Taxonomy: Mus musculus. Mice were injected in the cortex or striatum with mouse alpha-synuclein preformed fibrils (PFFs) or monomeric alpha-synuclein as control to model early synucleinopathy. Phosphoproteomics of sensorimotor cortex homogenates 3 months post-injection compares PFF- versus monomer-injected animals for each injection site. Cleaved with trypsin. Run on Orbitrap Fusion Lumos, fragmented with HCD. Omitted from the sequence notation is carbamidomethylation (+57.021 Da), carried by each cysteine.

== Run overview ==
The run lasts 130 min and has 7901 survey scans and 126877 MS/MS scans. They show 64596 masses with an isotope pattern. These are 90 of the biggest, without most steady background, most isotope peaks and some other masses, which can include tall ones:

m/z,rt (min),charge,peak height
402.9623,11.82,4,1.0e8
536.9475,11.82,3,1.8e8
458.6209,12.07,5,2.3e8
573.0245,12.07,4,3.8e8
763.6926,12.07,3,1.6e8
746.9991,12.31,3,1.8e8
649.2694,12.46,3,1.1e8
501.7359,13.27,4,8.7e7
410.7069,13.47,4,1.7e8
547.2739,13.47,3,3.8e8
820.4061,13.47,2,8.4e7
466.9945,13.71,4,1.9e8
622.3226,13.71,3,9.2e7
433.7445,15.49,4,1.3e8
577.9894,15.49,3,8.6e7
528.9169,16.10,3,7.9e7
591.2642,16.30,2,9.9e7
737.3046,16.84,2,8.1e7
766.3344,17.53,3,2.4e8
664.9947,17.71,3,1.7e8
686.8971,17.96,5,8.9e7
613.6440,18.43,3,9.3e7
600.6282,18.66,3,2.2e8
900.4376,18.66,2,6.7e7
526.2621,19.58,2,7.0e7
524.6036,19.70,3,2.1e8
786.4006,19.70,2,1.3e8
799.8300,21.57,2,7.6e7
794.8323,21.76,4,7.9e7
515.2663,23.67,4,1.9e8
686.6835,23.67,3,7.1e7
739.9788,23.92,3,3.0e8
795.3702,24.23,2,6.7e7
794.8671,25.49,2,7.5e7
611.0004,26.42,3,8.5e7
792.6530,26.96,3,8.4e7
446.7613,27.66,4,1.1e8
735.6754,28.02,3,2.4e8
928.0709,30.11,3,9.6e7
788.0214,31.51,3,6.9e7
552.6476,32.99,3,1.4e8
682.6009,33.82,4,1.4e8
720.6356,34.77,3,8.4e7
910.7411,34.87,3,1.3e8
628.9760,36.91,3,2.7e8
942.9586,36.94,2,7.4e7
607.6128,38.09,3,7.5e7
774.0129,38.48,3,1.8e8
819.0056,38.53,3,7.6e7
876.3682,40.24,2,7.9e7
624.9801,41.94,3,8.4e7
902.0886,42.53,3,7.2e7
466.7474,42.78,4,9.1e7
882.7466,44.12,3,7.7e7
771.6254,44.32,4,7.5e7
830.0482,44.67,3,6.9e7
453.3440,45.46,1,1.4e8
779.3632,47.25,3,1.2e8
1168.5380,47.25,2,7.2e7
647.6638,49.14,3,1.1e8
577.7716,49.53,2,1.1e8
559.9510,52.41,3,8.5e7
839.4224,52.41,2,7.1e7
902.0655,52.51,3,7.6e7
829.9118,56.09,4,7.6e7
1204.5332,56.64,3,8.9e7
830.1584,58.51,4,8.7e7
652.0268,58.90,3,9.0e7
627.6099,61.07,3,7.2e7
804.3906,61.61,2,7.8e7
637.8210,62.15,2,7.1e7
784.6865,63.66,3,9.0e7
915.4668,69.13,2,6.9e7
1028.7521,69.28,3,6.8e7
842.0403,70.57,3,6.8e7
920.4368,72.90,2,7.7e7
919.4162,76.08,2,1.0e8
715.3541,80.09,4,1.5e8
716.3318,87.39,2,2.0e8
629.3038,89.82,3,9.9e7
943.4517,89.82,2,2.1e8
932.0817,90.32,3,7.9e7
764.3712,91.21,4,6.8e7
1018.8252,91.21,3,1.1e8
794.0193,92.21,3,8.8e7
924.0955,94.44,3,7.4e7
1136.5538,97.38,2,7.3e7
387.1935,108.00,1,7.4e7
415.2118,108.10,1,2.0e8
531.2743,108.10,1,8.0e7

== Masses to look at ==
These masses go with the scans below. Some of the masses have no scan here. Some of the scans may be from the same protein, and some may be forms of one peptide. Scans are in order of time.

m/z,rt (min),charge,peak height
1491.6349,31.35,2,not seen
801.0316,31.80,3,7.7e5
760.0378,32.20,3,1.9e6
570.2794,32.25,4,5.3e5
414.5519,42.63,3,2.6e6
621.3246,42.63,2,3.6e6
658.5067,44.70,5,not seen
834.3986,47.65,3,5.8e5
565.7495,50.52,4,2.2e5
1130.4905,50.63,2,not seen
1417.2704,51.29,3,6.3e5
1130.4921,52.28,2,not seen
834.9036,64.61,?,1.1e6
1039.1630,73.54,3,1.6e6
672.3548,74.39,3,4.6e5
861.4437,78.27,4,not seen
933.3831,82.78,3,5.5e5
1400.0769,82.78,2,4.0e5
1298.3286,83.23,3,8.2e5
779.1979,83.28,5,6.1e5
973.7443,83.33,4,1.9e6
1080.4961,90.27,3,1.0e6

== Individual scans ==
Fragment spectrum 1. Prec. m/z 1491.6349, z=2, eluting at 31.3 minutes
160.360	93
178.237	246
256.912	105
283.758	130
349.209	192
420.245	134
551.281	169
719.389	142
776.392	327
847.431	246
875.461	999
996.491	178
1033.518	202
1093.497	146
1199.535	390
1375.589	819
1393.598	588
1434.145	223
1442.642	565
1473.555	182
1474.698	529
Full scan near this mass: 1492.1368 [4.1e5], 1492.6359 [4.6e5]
Interpretation: TTSQS[Phospho]PDAQASCGHPQTDSVAGPAMATTK [toss-up, 60%]; or TTS[Phospho]QSPDAQASCGHPQTDSVAGPAMATTK [long shot, 15%]; or T[Phospho]TSQSPDAQASCGHPQTDSVAGPAMATTK [long shot, 10%]; or TT[Phospho]SQSPDAQASCGHPQTDSVAGPAMATTK [long shot, 5%]
These differ only in where the modification sits.
Protein: Diacylglycerol kinase eta (Dgkh, D3YXJ0)
Assigned peaks, assuming the first: y3 at 349.209, y4 at 420.245, y5 at 551.281, y7 at 719.389, y8 at 776.392, y9 at 847.431, y11 at 1033.518, y22 2+ at 1093.497, y24 2+ at 1199.535, precursor-H3PO4 2+ at 1442.642, y15 at 1474.698

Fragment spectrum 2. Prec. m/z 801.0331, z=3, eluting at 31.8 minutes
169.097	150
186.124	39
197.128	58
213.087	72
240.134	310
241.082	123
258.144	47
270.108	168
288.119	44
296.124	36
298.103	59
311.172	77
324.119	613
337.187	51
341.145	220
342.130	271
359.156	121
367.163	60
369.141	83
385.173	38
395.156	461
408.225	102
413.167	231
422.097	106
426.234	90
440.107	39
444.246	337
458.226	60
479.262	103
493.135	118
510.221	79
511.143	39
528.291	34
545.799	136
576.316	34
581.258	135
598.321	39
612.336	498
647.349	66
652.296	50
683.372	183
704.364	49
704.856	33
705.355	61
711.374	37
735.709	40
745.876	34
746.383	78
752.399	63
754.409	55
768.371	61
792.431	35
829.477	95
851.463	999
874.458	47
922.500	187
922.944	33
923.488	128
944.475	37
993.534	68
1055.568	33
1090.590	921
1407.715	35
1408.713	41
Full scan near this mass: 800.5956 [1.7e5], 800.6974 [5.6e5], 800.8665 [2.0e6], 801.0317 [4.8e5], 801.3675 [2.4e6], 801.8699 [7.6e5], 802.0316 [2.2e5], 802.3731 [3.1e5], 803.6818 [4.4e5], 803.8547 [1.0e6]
Interpretation: DPDHDPVKT[Phospho]KVS[Phospho]APAADPKPR [very likely, 90%]
Protein: cAMP-dependent protein kinase catalytic subunit PRKX (Prkx, Q922R0)
Assigned peaks: b2 at 213.087, y8 2+ at 426.234, y11-H3PO4 2+ at 545.799, y5 at 612.336, y6 at 683.372, y7 at 754.409, precursor-H3PO4 3+ at 768.371, y8 at 851.463, y9 at 922.500, y11-H3PO4 at 1090.590

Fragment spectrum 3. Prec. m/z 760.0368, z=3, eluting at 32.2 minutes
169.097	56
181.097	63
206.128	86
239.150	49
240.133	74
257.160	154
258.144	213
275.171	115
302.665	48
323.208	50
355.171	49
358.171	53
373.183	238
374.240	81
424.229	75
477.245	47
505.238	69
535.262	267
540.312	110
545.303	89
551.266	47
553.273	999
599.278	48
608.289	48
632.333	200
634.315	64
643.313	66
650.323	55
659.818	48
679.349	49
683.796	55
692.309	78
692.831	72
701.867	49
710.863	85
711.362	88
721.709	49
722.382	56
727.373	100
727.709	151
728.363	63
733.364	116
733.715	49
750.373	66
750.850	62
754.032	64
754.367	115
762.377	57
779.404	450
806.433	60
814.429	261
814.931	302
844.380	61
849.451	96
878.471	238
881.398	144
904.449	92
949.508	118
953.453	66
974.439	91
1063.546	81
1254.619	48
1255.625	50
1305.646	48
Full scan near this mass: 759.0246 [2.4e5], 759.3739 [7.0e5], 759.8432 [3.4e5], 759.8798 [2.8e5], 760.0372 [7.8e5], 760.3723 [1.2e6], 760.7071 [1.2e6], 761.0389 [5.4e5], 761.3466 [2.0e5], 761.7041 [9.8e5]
Interpretation: ESRPT[Phospho]PPKGANNAVFSGNVQK [near certain, 98%]
Protein: BTB domain containing 8 (Btbd8, Q3TEG0)
Assigned peaks: y2-H2O at 257.160, y2-NH3 at 258.144, y2 at 275.171, PPK internal at 323.208, b3-H2O at 355.171, SGNV internal at 358.171, b3 at 373.183, y3 at 374.240, y5 at 545.303, b5-H3PO4 at 553.273, b11-H2O 2+ at 599.278, y6 at 632.333, b6-H3PO4 at 650.323, b13-NH3 2+ at 692.309, precursor-H3PO4 3+ at 727.373, precursor-H3PO4 3+ iso1 at 727.709, precursor-H2O 3+ at 754.032, precursor-NH3 3+ at 754.367, y7-NH3 at 762.377, y7 at 779.404, y16 2+ at 814.429, y16 2+ iso1 at 814.931, y8 at 878.471, y9 at 949.508, y18 2+ at 953.453, y10 at 1063.546, y13 at 1305.646

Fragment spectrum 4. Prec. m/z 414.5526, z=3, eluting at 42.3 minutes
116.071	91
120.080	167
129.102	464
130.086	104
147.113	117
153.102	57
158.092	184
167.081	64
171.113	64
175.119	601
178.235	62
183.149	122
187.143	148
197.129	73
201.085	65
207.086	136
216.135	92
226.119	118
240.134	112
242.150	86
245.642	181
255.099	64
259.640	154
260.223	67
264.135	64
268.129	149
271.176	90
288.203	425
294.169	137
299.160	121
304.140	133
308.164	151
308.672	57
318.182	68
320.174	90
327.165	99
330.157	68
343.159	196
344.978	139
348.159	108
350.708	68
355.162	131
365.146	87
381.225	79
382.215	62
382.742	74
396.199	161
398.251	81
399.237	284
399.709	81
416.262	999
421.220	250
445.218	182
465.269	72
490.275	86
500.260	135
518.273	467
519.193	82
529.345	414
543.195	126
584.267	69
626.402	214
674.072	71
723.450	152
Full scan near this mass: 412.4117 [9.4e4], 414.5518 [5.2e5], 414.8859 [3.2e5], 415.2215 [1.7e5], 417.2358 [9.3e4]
Interpretation: TLHS[Phospho]PPLQLR [very likely, 95%]; or T[Phospho]LHSPPLQLR [long shot, 5%]
These differ only in where the modification sits.
Protein: Inositol hexakisphosphate and diphosphoinositol-pentakisphosphate kinase 1 (Ppip5k1, A2ARP1)
Assigned peaks, assuming the first: y1-NH3 at 158.092, y1 at 175.119, a2 at 187.143, b2-H2O at 197.129, LQ internal at 242.150, b5-H3PO4 2+ at 259.640, y2-NH3 at 271.176, y2 at 288.203, b6-H3PO4 2+ at 308.164, y3-H2O at 398.251, y3-NH3 at 399.237, y3 at 416.262, b4-H3PO4 at 421.220, y8-H3PO4 2+ at 465.269, b5-H3PO4 at 518.273, b4 at 519.193, y4 at 529.345, y5 at 626.402, y6 at 723.450

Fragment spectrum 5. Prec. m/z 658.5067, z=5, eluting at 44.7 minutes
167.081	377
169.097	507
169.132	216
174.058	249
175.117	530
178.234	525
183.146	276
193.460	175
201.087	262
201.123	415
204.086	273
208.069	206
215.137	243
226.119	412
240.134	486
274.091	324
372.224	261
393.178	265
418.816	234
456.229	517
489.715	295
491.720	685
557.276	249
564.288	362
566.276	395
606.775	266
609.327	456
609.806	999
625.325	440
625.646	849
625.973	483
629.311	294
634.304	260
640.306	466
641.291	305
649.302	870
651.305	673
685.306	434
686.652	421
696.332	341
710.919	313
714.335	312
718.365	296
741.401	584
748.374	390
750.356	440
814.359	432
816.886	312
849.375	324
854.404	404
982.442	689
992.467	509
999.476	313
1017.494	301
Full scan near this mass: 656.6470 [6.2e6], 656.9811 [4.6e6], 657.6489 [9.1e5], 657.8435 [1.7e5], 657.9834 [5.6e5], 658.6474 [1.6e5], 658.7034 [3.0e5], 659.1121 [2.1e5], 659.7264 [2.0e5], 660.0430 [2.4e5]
Interpretation: no peptide assigned

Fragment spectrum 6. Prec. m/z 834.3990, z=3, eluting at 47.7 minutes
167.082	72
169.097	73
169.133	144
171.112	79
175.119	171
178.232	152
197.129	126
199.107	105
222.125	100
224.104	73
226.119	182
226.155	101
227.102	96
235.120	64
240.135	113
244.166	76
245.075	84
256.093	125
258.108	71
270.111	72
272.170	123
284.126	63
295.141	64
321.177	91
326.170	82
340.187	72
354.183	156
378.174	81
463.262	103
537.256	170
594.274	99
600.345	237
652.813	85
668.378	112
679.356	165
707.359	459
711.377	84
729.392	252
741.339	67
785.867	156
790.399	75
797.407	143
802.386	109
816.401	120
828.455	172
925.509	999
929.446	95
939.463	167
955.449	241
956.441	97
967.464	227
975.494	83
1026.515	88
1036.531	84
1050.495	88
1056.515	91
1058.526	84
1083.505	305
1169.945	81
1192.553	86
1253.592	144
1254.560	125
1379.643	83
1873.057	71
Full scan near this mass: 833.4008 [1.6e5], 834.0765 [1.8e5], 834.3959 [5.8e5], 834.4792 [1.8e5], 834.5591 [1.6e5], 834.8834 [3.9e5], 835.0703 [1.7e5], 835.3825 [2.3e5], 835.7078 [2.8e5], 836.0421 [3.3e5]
Interpretation: ASDEPDRALQTS[Phospho]PQPVEGTGLPR [likely, 75%]; or ASDEPDRALQT[Phospho]SPQPVEGTGLPR [long shot, 15%]
These differ only in where the modification sits.
Protein: Inositol hexakisphosphate and diphosphoinositol-pentakisphosphate kinase 1 (Ppip5k1, A2ARP1)
Assigned peaks, assuming the first: y1 at 175.119, b3-H2O at 256.093, y2 at 272.170, PVE internal at 326.170, y9 2+ at 463.262, y6 at 600.345, y7-H2O at 711.377, y7 at 729.392, y8 at 828.455, y9 at 925.509, b9 at 955.449, y10-NH3 at 1036.531, b10 at 1083.505

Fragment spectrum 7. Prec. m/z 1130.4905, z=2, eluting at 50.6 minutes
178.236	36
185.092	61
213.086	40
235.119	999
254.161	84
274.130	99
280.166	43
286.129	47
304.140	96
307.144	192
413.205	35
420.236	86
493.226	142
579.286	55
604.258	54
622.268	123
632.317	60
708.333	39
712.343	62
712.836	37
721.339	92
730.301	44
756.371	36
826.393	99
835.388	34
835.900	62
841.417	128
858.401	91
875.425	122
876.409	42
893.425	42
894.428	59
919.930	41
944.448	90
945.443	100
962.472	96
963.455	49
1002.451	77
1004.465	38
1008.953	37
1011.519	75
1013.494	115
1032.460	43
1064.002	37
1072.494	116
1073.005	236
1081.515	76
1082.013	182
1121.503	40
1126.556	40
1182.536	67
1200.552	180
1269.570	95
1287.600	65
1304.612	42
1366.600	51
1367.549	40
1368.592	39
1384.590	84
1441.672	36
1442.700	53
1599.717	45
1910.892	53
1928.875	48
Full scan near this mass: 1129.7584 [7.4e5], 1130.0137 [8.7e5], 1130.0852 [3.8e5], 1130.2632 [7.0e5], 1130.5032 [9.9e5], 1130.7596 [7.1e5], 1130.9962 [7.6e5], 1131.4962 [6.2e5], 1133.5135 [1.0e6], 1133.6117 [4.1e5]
Interpretation: HPSIETLDS[Phospho]PTGSHVEWCK [near certain, 98%]
Protein: Phosphatidylinositol-3-phosphate phosphatase MTMR1 (Mtmr1, Q9Z2C4)
Assigned peaks: PS internal at 185.092, b2 at 235.119, b3-H2O at 304.140, y2 at 307.144, y3 at 493.226, y4-H2O at 604.258, y4 at 622.268, y5 at 721.339, b16-H3PO4 2+ at 835.388, y6 at 858.401, b8-H2O at 875.425, y7 at 945.443, b9-H3PO4 at 962.472, y8 at 1002.451, precursor-H3PO4 2+ at 1081.515, precursor-H3PO4 2+ iso1 at 1082.013, precursor-H2O 2+ at 1121.503, y10-H2O at 1182.536, y10 at 1200.552, y11-H3PO4 at 1269.570, b13-H3PO4 at 1304.612, y11 at 1367.549, b13-H2O at 1384.590, b14-H3PO4 at 1441.672

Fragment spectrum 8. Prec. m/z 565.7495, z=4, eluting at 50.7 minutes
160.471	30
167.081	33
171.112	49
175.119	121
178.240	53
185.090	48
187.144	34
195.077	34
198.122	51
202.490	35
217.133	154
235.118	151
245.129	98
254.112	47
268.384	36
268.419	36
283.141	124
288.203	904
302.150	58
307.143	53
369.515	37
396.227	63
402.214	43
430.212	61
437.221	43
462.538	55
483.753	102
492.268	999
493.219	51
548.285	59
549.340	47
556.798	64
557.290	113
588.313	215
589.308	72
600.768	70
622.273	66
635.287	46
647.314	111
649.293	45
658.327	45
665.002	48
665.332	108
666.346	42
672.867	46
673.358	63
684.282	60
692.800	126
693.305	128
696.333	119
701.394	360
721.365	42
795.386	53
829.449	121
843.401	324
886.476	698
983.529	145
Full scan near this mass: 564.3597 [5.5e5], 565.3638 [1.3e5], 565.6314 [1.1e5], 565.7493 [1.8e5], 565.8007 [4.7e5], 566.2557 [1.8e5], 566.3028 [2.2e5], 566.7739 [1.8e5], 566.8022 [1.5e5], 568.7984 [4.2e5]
The same neutral mass as scan 7, in a different charge state and at about the same time. Shared peaks include scan 7's b2, y2, y3 and y4.
Interpretation: HPSIETLDS[Phospho]PTGSHVEWCK [very likely, 85%]
Protein: Phosphatidylinositol-3-phosphate phosphatase MTMR1 (Mtmr1, Q9Z2C4)
Assigned peaks: b2 at 235.118, y2 at 307.143, y3 at 493.219, y10 2+ at 600.768, y4 at 622.273, y11-H3PO4 2+ at 635.287, b6-H2O at 647.314, b6 at 665.332, y11 2+ at 684.282, b13-H2O 2+ at 692.800, b13-H2O 2+ iso1 at 693.305
Looks chimeric with: FPGQLNADLR, charge 2, m/z 565.80; its peaks: y1 at 175.119, b2 at 245.129, y2 at 288.203, b3 at 302.150, y5 at 588.313, y6 at 701.394, y7 at 829.449, b8 at 843.401, y8 at 886.476, y9 at 983.529

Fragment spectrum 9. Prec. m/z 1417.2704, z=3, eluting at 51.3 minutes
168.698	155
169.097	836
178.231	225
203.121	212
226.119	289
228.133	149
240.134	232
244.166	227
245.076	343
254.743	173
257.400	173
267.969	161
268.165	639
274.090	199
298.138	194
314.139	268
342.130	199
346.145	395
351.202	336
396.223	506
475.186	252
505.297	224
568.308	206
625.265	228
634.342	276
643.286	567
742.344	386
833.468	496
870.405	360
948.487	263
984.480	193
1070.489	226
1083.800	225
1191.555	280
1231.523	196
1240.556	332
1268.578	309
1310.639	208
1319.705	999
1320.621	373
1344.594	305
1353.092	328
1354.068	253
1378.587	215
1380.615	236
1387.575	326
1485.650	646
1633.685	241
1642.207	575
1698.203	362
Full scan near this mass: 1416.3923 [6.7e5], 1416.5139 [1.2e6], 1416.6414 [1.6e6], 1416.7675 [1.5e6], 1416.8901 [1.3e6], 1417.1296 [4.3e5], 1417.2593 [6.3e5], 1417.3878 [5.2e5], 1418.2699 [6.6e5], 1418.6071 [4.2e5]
Interpretation: VMDEPAVQPSEPVS[Phospho]PSCDYDTETDEAKEDDAKESLSAK [long shot, 30%]; or VMDEPAVQPS[Phospho]EPVSPSCDYDTETDEAKEDDAKESLSAK [long shot, 10%]; or VMDEPAVQPSEPVSPS[Phospho]CDYDTETDEAKEDDAKESLSAK [long shot, 10%]
These differ only in where the modification sits.
Protein: Diacylglycerol kinase eta (Dgkh, D3YXJ0), if the peptide is right
Assigned peaks, assuming the first: a2 at 203.121, PAV internal at 268.165, EPA internal at 298.138, DEP internal at 342.130, b3 at 346.145, PAVQ internal at 396.223, b4 at 475.186, y5 at 505.297, b6-H2O at 625.265, y6 at 634.342, b6 at 643.286, b7 at 742.344, y8 at 833.468, b8 at 870.405, y9 at 948.487

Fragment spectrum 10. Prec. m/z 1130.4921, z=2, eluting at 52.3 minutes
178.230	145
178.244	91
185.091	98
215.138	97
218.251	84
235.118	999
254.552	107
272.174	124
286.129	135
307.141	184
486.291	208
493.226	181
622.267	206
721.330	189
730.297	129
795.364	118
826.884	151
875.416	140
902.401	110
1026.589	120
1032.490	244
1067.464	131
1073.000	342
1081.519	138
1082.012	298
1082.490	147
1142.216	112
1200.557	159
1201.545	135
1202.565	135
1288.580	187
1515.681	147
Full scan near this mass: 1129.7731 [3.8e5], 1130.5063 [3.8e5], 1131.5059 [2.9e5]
Interpretation: HPS[Phospho]IETLDSPTGSHVEWCK [toss-up, 45%]; or HPSIETLDS[Phospho]PTGSHVEWCK [long shot, 25%]; or HPSIET[Phospho]LDSPTGSHVEWCK [long shot, 15%]
These differ only in where the modification sits.
Protein: Phosphatidylinositol-3-phosphate phosphatase MTMR1 (Mtmr1, Q9Z2C4)
Assigned peaks, assuming the first: SP internal at 185.091, TL internal at 215.138, b2 at 235.118, y2 at 307.141, y3 at 493.226, y4 at 622.267, y5 at 721.330, b8-H3PO4 at 875.416, precursor-H3PO4 2+ at 1081.519, precursor-H3PO4 2+ iso1 at 1082.012, y10 at 1200.557, y13 at 1515.681

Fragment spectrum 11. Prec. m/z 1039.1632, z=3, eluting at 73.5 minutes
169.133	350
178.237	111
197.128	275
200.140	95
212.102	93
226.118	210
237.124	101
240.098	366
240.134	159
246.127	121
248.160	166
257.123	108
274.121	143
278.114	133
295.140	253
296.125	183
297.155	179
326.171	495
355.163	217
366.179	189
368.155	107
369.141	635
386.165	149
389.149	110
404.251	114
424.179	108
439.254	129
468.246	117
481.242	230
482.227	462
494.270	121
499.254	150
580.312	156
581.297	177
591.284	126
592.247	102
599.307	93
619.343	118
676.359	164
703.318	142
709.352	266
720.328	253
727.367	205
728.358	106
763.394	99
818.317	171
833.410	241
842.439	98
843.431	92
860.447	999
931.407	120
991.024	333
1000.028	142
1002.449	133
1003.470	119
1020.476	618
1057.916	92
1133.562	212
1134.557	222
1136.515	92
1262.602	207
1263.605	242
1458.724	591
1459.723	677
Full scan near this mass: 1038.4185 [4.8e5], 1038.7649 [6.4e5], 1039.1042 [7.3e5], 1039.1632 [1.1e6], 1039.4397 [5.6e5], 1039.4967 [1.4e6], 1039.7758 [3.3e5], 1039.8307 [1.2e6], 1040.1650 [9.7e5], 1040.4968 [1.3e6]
Interpretation: QQELVEPAQS[Phospho]PQELPVEICPSGSQGVTK [near certain, 99%]
Protein: Inositol hexakisphosphate and diphosphoinositol-pentakisphosphate kinase 1 (Ppip5k1, A2ARP1)
Assigned peaks: PV-CO internal at 169.133, PV internal at 197.128, PQ internal at 226.118, b2-NH3 at 240.098, IC-CO internal at 246.127, y2 at 248.160, b2 at 257.123, IC internal at 274.121, PAQ internal at 297.155, VEP internal at 326.171, PQE internal at 355.163, b3-H2O at 368.155, b3-NH3 at 369.141, b3 at 386.165, y4 at 404.251, LVEP internal at 439.254, PQEL internal at 468.246, b4-H2O at 481.242, b4-NH3 at 482.227, b4 at 499.254, b5-H2O at 580.312, b5-NH3 at 581.297, y6 at 619.343, y7 at 676.359, b6-H2O at 709.352, b6 at 727.367, y8 at 763.394, y9-H2O at 842.439, y9 at 860.447, y10 at 1020.476, y11 at 1133.562, y11 iso1 at 1134.557, y12 at 1262.602, y12 iso1 at 1263.605, y14 at 1458.724, y14 iso1 at 1459.723

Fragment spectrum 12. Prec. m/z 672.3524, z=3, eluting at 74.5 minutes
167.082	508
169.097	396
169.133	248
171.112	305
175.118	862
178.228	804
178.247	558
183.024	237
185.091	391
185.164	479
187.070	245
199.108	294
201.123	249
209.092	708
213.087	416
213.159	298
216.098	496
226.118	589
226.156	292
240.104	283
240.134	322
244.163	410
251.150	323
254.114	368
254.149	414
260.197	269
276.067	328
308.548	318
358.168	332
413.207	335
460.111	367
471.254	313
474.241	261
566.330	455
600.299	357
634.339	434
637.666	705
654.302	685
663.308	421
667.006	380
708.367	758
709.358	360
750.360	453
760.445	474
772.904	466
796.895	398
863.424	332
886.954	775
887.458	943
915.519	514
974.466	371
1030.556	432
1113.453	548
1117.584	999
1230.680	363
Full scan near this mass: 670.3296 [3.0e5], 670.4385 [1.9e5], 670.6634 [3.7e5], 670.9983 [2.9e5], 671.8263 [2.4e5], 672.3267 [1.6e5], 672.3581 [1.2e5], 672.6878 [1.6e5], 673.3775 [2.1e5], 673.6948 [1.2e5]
Interpretation: NKDLEGQLSDLEQRLEK [near certain, 99%]
Protein: Homer protein homolog 1 (Homer1, Q9Z2Y3)
Assigned peaks: b2-NH3 at 226.118, b3 at 358.168, b4 at 471.254, b5 at 600.299, y16 3+ at 634.339, b12-NH3 2+ at 663.308, y12 2+ at 708.367, y13 2+ at 772.904, y15 2+ at 886.954, y15 2+ iso1 at 887.458, y7 at 915.519, y8 at 1030.556, y9 at 1117.584, y10 at 1230.680

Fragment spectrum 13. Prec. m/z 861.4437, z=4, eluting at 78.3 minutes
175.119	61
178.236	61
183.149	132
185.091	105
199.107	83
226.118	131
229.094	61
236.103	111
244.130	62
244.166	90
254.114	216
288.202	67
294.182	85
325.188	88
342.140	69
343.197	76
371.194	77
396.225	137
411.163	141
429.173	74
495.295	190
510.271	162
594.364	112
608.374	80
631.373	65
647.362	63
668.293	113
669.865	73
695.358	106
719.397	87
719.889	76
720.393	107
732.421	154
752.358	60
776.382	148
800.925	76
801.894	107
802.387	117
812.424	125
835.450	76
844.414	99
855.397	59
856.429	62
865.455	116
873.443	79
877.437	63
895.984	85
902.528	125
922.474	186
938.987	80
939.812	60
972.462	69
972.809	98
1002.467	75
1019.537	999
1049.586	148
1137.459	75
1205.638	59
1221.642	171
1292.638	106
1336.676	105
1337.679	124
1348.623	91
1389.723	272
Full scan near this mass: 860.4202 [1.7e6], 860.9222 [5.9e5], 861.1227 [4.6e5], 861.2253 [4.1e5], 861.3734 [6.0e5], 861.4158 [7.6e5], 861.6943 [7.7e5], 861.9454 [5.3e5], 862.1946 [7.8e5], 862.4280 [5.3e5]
Interpretation: VGGPLAVLGPS[Phospho]RSSEDLAGPLPSSVPSSTTSSKPK [long shot, 30%]; or VGGPLAVLGPSRSS[Phospho]EDLAGPLPSSVPSSTTSSKPK [long shot, 30%]; or VGGPLAVLGPSRS[Phospho]SEDLAGPLPSSVPSSTTSSKPK [long shot, 30%]
These differ only in where the modification sits.
Protein: SH2B adapter protein 1 (Sh2b1, Q91ZM2)
Assigned peaks, assuming the first: AGP internal at 226.118, y2 at 244.166, GGPL internal at 325.188, PSSV internal at 371.194, b6 at 495.295, y10 2+ at 510.271, b7 at 594.364, y6 at 647.362, y14 2+ at 695.358, b16 2+ at 801.894, y8 at 835.450, y9 at 922.474, y10 at 1019.537, y12 at 1205.638, y14 at 1389.723

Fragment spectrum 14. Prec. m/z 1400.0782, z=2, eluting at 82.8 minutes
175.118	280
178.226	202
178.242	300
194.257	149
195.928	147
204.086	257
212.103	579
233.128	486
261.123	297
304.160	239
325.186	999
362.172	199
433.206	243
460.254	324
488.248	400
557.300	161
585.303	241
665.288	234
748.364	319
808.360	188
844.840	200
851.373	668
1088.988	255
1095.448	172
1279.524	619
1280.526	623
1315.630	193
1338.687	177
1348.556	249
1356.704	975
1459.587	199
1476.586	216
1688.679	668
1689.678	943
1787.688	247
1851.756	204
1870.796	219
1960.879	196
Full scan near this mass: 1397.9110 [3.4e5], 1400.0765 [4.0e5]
Interpretation: YTPYPNLYPDQS[Phospho]PSEDWTMEER selected as M+1 [very likely, 95%]
Protein: H(+)/Cl(-) exchange transporter 6 (Clcn6, O35454)
Assigned peaks: y1 at 175.118, y2 at 304.160, PNL internal at 325.186, b3 at 362.172, y3 at 433.206, YPNL internal at 488.248, PYPNL internal at 585.303, y5 at 665.288, PYPNLY internal at 748.364, y14-H3PO4 2+ at 844.840, y6 at 851.373, y8 at 1095.448, y10 at 1279.524, y10 iso1 at 1280.526, y11-H3PO4 at 1348.556, y12-H3PO4 at 1476.586, y14-H3PO4 at 1688.679, y14-H3PO4 iso1 at 1689.678, y15-H3PO4 at 1851.756

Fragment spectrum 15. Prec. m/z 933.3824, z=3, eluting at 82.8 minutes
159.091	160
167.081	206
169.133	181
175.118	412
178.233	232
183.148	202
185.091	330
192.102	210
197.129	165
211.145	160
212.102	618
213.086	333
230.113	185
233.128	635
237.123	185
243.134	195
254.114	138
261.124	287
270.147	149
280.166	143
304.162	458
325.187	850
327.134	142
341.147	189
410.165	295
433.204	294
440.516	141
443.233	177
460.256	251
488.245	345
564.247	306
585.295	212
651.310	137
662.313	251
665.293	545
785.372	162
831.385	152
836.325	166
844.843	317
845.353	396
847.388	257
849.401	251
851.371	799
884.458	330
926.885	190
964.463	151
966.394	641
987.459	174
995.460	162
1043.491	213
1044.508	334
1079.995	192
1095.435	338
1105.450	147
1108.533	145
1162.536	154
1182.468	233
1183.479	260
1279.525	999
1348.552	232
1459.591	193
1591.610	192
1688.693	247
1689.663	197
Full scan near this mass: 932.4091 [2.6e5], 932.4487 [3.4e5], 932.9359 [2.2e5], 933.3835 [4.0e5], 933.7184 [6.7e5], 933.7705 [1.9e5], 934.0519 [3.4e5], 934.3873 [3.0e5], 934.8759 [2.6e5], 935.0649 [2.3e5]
Interpretation: YTPYPNLYPDQS[Phospho]PSEDWTMEER [near certain, 99%]
Protein: H(+)/Cl(-) exchange transporter 6 (Clcn6, O35454)
Assigned peaks: imm. W at 159.091, y1 at 175.118, a2 at 237.123, y2 at 304.162, PNL internal at 325.187, PDQ internal at 341.147, y3 at 433.204, y4 at 564.247, y5 at 665.293, y14-H3PO4 2+ at 844.843, b7 at 849.401, y6 at 851.371, y7 at 966.394, b8-NH3 at 995.460, y8 at 1095.435, y9 at 1182.468, y9 iso1 at 1183.479, y10 at 1279.525, y11-H3PO4 at 1348.552, y13-H3PO4 at 1591.610, y14-H3PO4 at 1688.693

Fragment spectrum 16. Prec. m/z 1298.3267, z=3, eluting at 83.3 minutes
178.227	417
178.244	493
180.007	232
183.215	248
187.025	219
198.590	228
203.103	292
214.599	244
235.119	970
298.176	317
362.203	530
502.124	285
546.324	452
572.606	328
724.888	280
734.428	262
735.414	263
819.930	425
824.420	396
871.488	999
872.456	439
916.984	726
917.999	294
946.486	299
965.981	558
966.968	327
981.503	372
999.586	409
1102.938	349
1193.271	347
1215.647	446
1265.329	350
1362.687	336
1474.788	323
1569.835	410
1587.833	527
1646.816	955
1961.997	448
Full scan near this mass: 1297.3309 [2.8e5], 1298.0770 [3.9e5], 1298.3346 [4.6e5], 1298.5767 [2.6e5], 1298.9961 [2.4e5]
Interpretation: TTIPHALLTWRPTSGEAEPPS[Phospho]PSAVSEKPLDAISQK selected as M+1 [very likely, 85%]
Protein: Brefeldin A-inhibited guanine nucleotide-exchange protein 1 (Arfgef1, G3X9K3)
Assigned peaks: b2 at 203.103, PH internal at 235.119, b3-H2O at 298.176, y3 at 362.203, y5 at 546.324, b7 at 734.428, y16-H3PO4 2+ at 819.930, y8 at 871.488, b16-H2O 2+ at 872.456, b17 2+ at 916.984, y18 2+ at 965.981, b18 2+ at 981.503, y9 at 999.586, y11 at 1215.647, precursor-H3PO4 3+ at 1265.329, y15 at 1569.835, b18 at 1961.997

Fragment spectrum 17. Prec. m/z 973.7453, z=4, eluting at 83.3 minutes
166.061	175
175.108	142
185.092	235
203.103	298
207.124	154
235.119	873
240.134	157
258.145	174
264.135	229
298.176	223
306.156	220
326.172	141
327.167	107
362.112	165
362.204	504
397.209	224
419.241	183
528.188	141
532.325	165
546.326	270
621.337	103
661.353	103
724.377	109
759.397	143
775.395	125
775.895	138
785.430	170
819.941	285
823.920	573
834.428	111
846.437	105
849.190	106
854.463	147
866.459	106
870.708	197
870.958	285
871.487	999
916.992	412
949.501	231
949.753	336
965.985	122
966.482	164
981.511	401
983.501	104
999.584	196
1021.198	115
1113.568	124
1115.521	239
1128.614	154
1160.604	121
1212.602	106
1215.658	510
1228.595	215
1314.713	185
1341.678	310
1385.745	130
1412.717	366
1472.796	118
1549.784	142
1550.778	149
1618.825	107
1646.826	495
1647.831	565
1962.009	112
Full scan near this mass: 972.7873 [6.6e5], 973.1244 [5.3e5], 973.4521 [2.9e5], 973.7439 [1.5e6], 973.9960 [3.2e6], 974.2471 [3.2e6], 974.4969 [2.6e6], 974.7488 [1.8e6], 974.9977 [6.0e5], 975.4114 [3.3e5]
Interpretation: TTIPHALLTWRPTSGEAEPPS[Phospho]PSAVSEKPLDAISQK [very likely, 90%]
Protein: Brefeldin A-inhibited guanine nucleotide-exchange protein 1 (Arfgef1, G3X9K3)
Assigned peaks: a2 at 175.108, b2-H2O at 185.092, b2 at 203.103, PH-CO internal at 207.124, PH internal at 235.119, y2-NH3 at 258.145, b3-H2O at 298.176, PHA internal at 306.156, PLD internal at 326.172, PPS[Phospho] internal at 362.112, y3 at 362.204, PLDA internal at 397.209, IPHA internal at 419.241, PHALL internal at 532.325, y5 at 546.326, b6 at 621.337, y6 at 661.353, y15 2+ at 785.430, y16-H3PO4 2+ at 819.941, y8-NH3 at 854.463, y8 at 871.487, b17 2+ at 916.992, y18 2+ at 965.985, y18 2+ iso1 at 966.482, b18 2+ at 981.511, y9 at 999.584, y11 at 1215.658, y12 at 1314.713, y14 at 1472.796, b18 at 1962.009

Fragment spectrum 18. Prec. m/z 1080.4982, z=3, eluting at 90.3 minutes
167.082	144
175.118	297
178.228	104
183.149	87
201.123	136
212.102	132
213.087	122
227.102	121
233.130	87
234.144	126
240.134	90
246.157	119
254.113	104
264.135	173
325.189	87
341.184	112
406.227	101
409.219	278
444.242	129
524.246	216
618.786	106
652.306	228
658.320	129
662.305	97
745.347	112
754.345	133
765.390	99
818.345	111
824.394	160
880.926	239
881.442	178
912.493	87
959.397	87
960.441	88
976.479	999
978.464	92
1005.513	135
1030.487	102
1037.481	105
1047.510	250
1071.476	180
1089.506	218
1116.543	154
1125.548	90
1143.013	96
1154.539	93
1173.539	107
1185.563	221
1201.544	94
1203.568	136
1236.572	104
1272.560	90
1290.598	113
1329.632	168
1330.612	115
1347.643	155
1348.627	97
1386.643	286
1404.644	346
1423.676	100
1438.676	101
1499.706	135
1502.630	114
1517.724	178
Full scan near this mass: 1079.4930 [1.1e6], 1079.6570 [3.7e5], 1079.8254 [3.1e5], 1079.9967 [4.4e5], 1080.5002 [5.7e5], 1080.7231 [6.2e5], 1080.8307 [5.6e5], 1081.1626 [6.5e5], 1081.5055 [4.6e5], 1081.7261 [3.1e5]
Interpretation: QSGLGSQCTGLFSTTVLGGSSS[Phospho]APNLQDYAR [very likely, 85%]; or QSGLGSQCTGLFSTTVLGGSS[Phospho]SAPNLQDYAR [long shot, 10%]
These differ only in where the modification sits.
Protein: Inositol hexakisphosphate and diphosphoinositol-pentakisphosphate kinase 1 (Ppip5k1, A2ARP1)
Assigned peaks, assuming the first: y1 at 175.118, TV internal at 201.123, PN internal at 212.102, y2 at 246.157, y4-NH3 2+ at 254.113, PNL internal at 325.189, y3 at 409.219, y4 at 524.246, y5 at 652.306, b7 at 658.320, y6 at 765.390, b8 at 818.345, b10-NH3 at 959.397, y8 at 976.479, y9-NH3 at 1030.487, y9 at 1047.510, b11-H2O at 1071.476, b11 at 1089.506, y10-H3PO4 at 1116.543, y11-H3PO4 at 1203.568, b12 at 1236.572, y12-H3PO4 at 1290.598, y13-H3PO4 at 1347.643, y14-H3PO4 at 1404.644, y14 at 1502.630, y15-H3PO4 at 1517.724

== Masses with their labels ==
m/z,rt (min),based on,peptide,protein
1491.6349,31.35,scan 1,TTSQS[Phospho]PDAQASCGHPQTDSVAGPAMATTK (site uncertain),Dgkh
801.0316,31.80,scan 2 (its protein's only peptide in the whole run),DPDHDPVKT[Phospho]KVS[Phospho]APAADPKPR,Prkx (rests on one peptide)
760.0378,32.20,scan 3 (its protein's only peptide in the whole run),ESRPT[Phospho]PPKGANNAVFSGNVQK,Btbd8 (rests on one peptide)
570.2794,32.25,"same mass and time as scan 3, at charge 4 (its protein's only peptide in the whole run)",ESRPT[Phospho]PPKGANNAVFSGNVQK,Btbd8 (rests on one peptide)
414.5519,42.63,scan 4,TLHS[Phospho]PPLQLR (site uncertain),Ppip5k1
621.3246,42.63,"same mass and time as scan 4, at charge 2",TLHS[Phospho]PPLQLR (site uncertain),Ppip5k1
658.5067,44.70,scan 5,unknown,-
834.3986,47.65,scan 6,ASDEPDRALQTS[Phospho]PQPVEGTGLPR (site uncertain),Ppip5k1
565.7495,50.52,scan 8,HPSIETLDS[Phospho]PTGSHVEWCK,Mtmr1
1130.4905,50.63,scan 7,HPSIETLDS[Phospho]PTGSHVEWCK,Mtmr1
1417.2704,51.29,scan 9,VMDEPAVQPSEPVS[Phospho]PSCDYDTETDEAKEDDAKESLSAK (only a guess),"Dgkh, if the peptide is right"
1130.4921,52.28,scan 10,HPS[Phospho]IETLDSPTGSHVEWCK (site uncertain),Mtmr1
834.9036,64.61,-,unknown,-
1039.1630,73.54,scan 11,QQELVEPAQS[Phospho]PQELPVEICPSGSQGVTK,Ppip5k1
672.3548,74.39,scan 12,NKDLEGQLSDLEQRLEK,Homer1
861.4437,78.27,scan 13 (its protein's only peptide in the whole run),VGGPLAVLGPS[Phospho]RSSEDLAGPLPSSVPSSTTSSKPK (site uncertain),Sh2b1 (rests on one peptide)
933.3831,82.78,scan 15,YTPYPNLYPDQS[Phospho]PSEDWTMEER,Clcn6
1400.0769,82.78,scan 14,YTPYPNLYPDQS[Phospho]PSEDWTMEER selected as M+1,Clcn6
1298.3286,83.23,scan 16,TTIPHALLTWRPTSGEAEPPS[Phospho]PSAVSEKPLDAISQK selected as M+1,Arfgef1
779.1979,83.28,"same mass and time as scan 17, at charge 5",TTIPHALLTWRPTSGEAEPPS[Phospho]PSAVSEKPLDAISQK,Arfgef1
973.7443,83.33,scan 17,TTIPHALLTWRPTSGEAEPPS[Phospho]PSAVSEKPLDAISQK,Arfgef1
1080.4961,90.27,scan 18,QSGLGSQCTGLFSTTVLGGSSS[Phospho]APNLQDYAR (site uncertain),Ppip5k1

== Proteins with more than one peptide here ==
- Scans 4, 6, 11 and 18: 4 peptides of Inositol hexakisphosphate and diphosphoinositol-pentakisphosphate kinase 1 (Ppip5k1, A2ARP1). These scans cover residues 948-970, 1011-1041, 1144-1153 and 1225-1252 of its 1436 residues.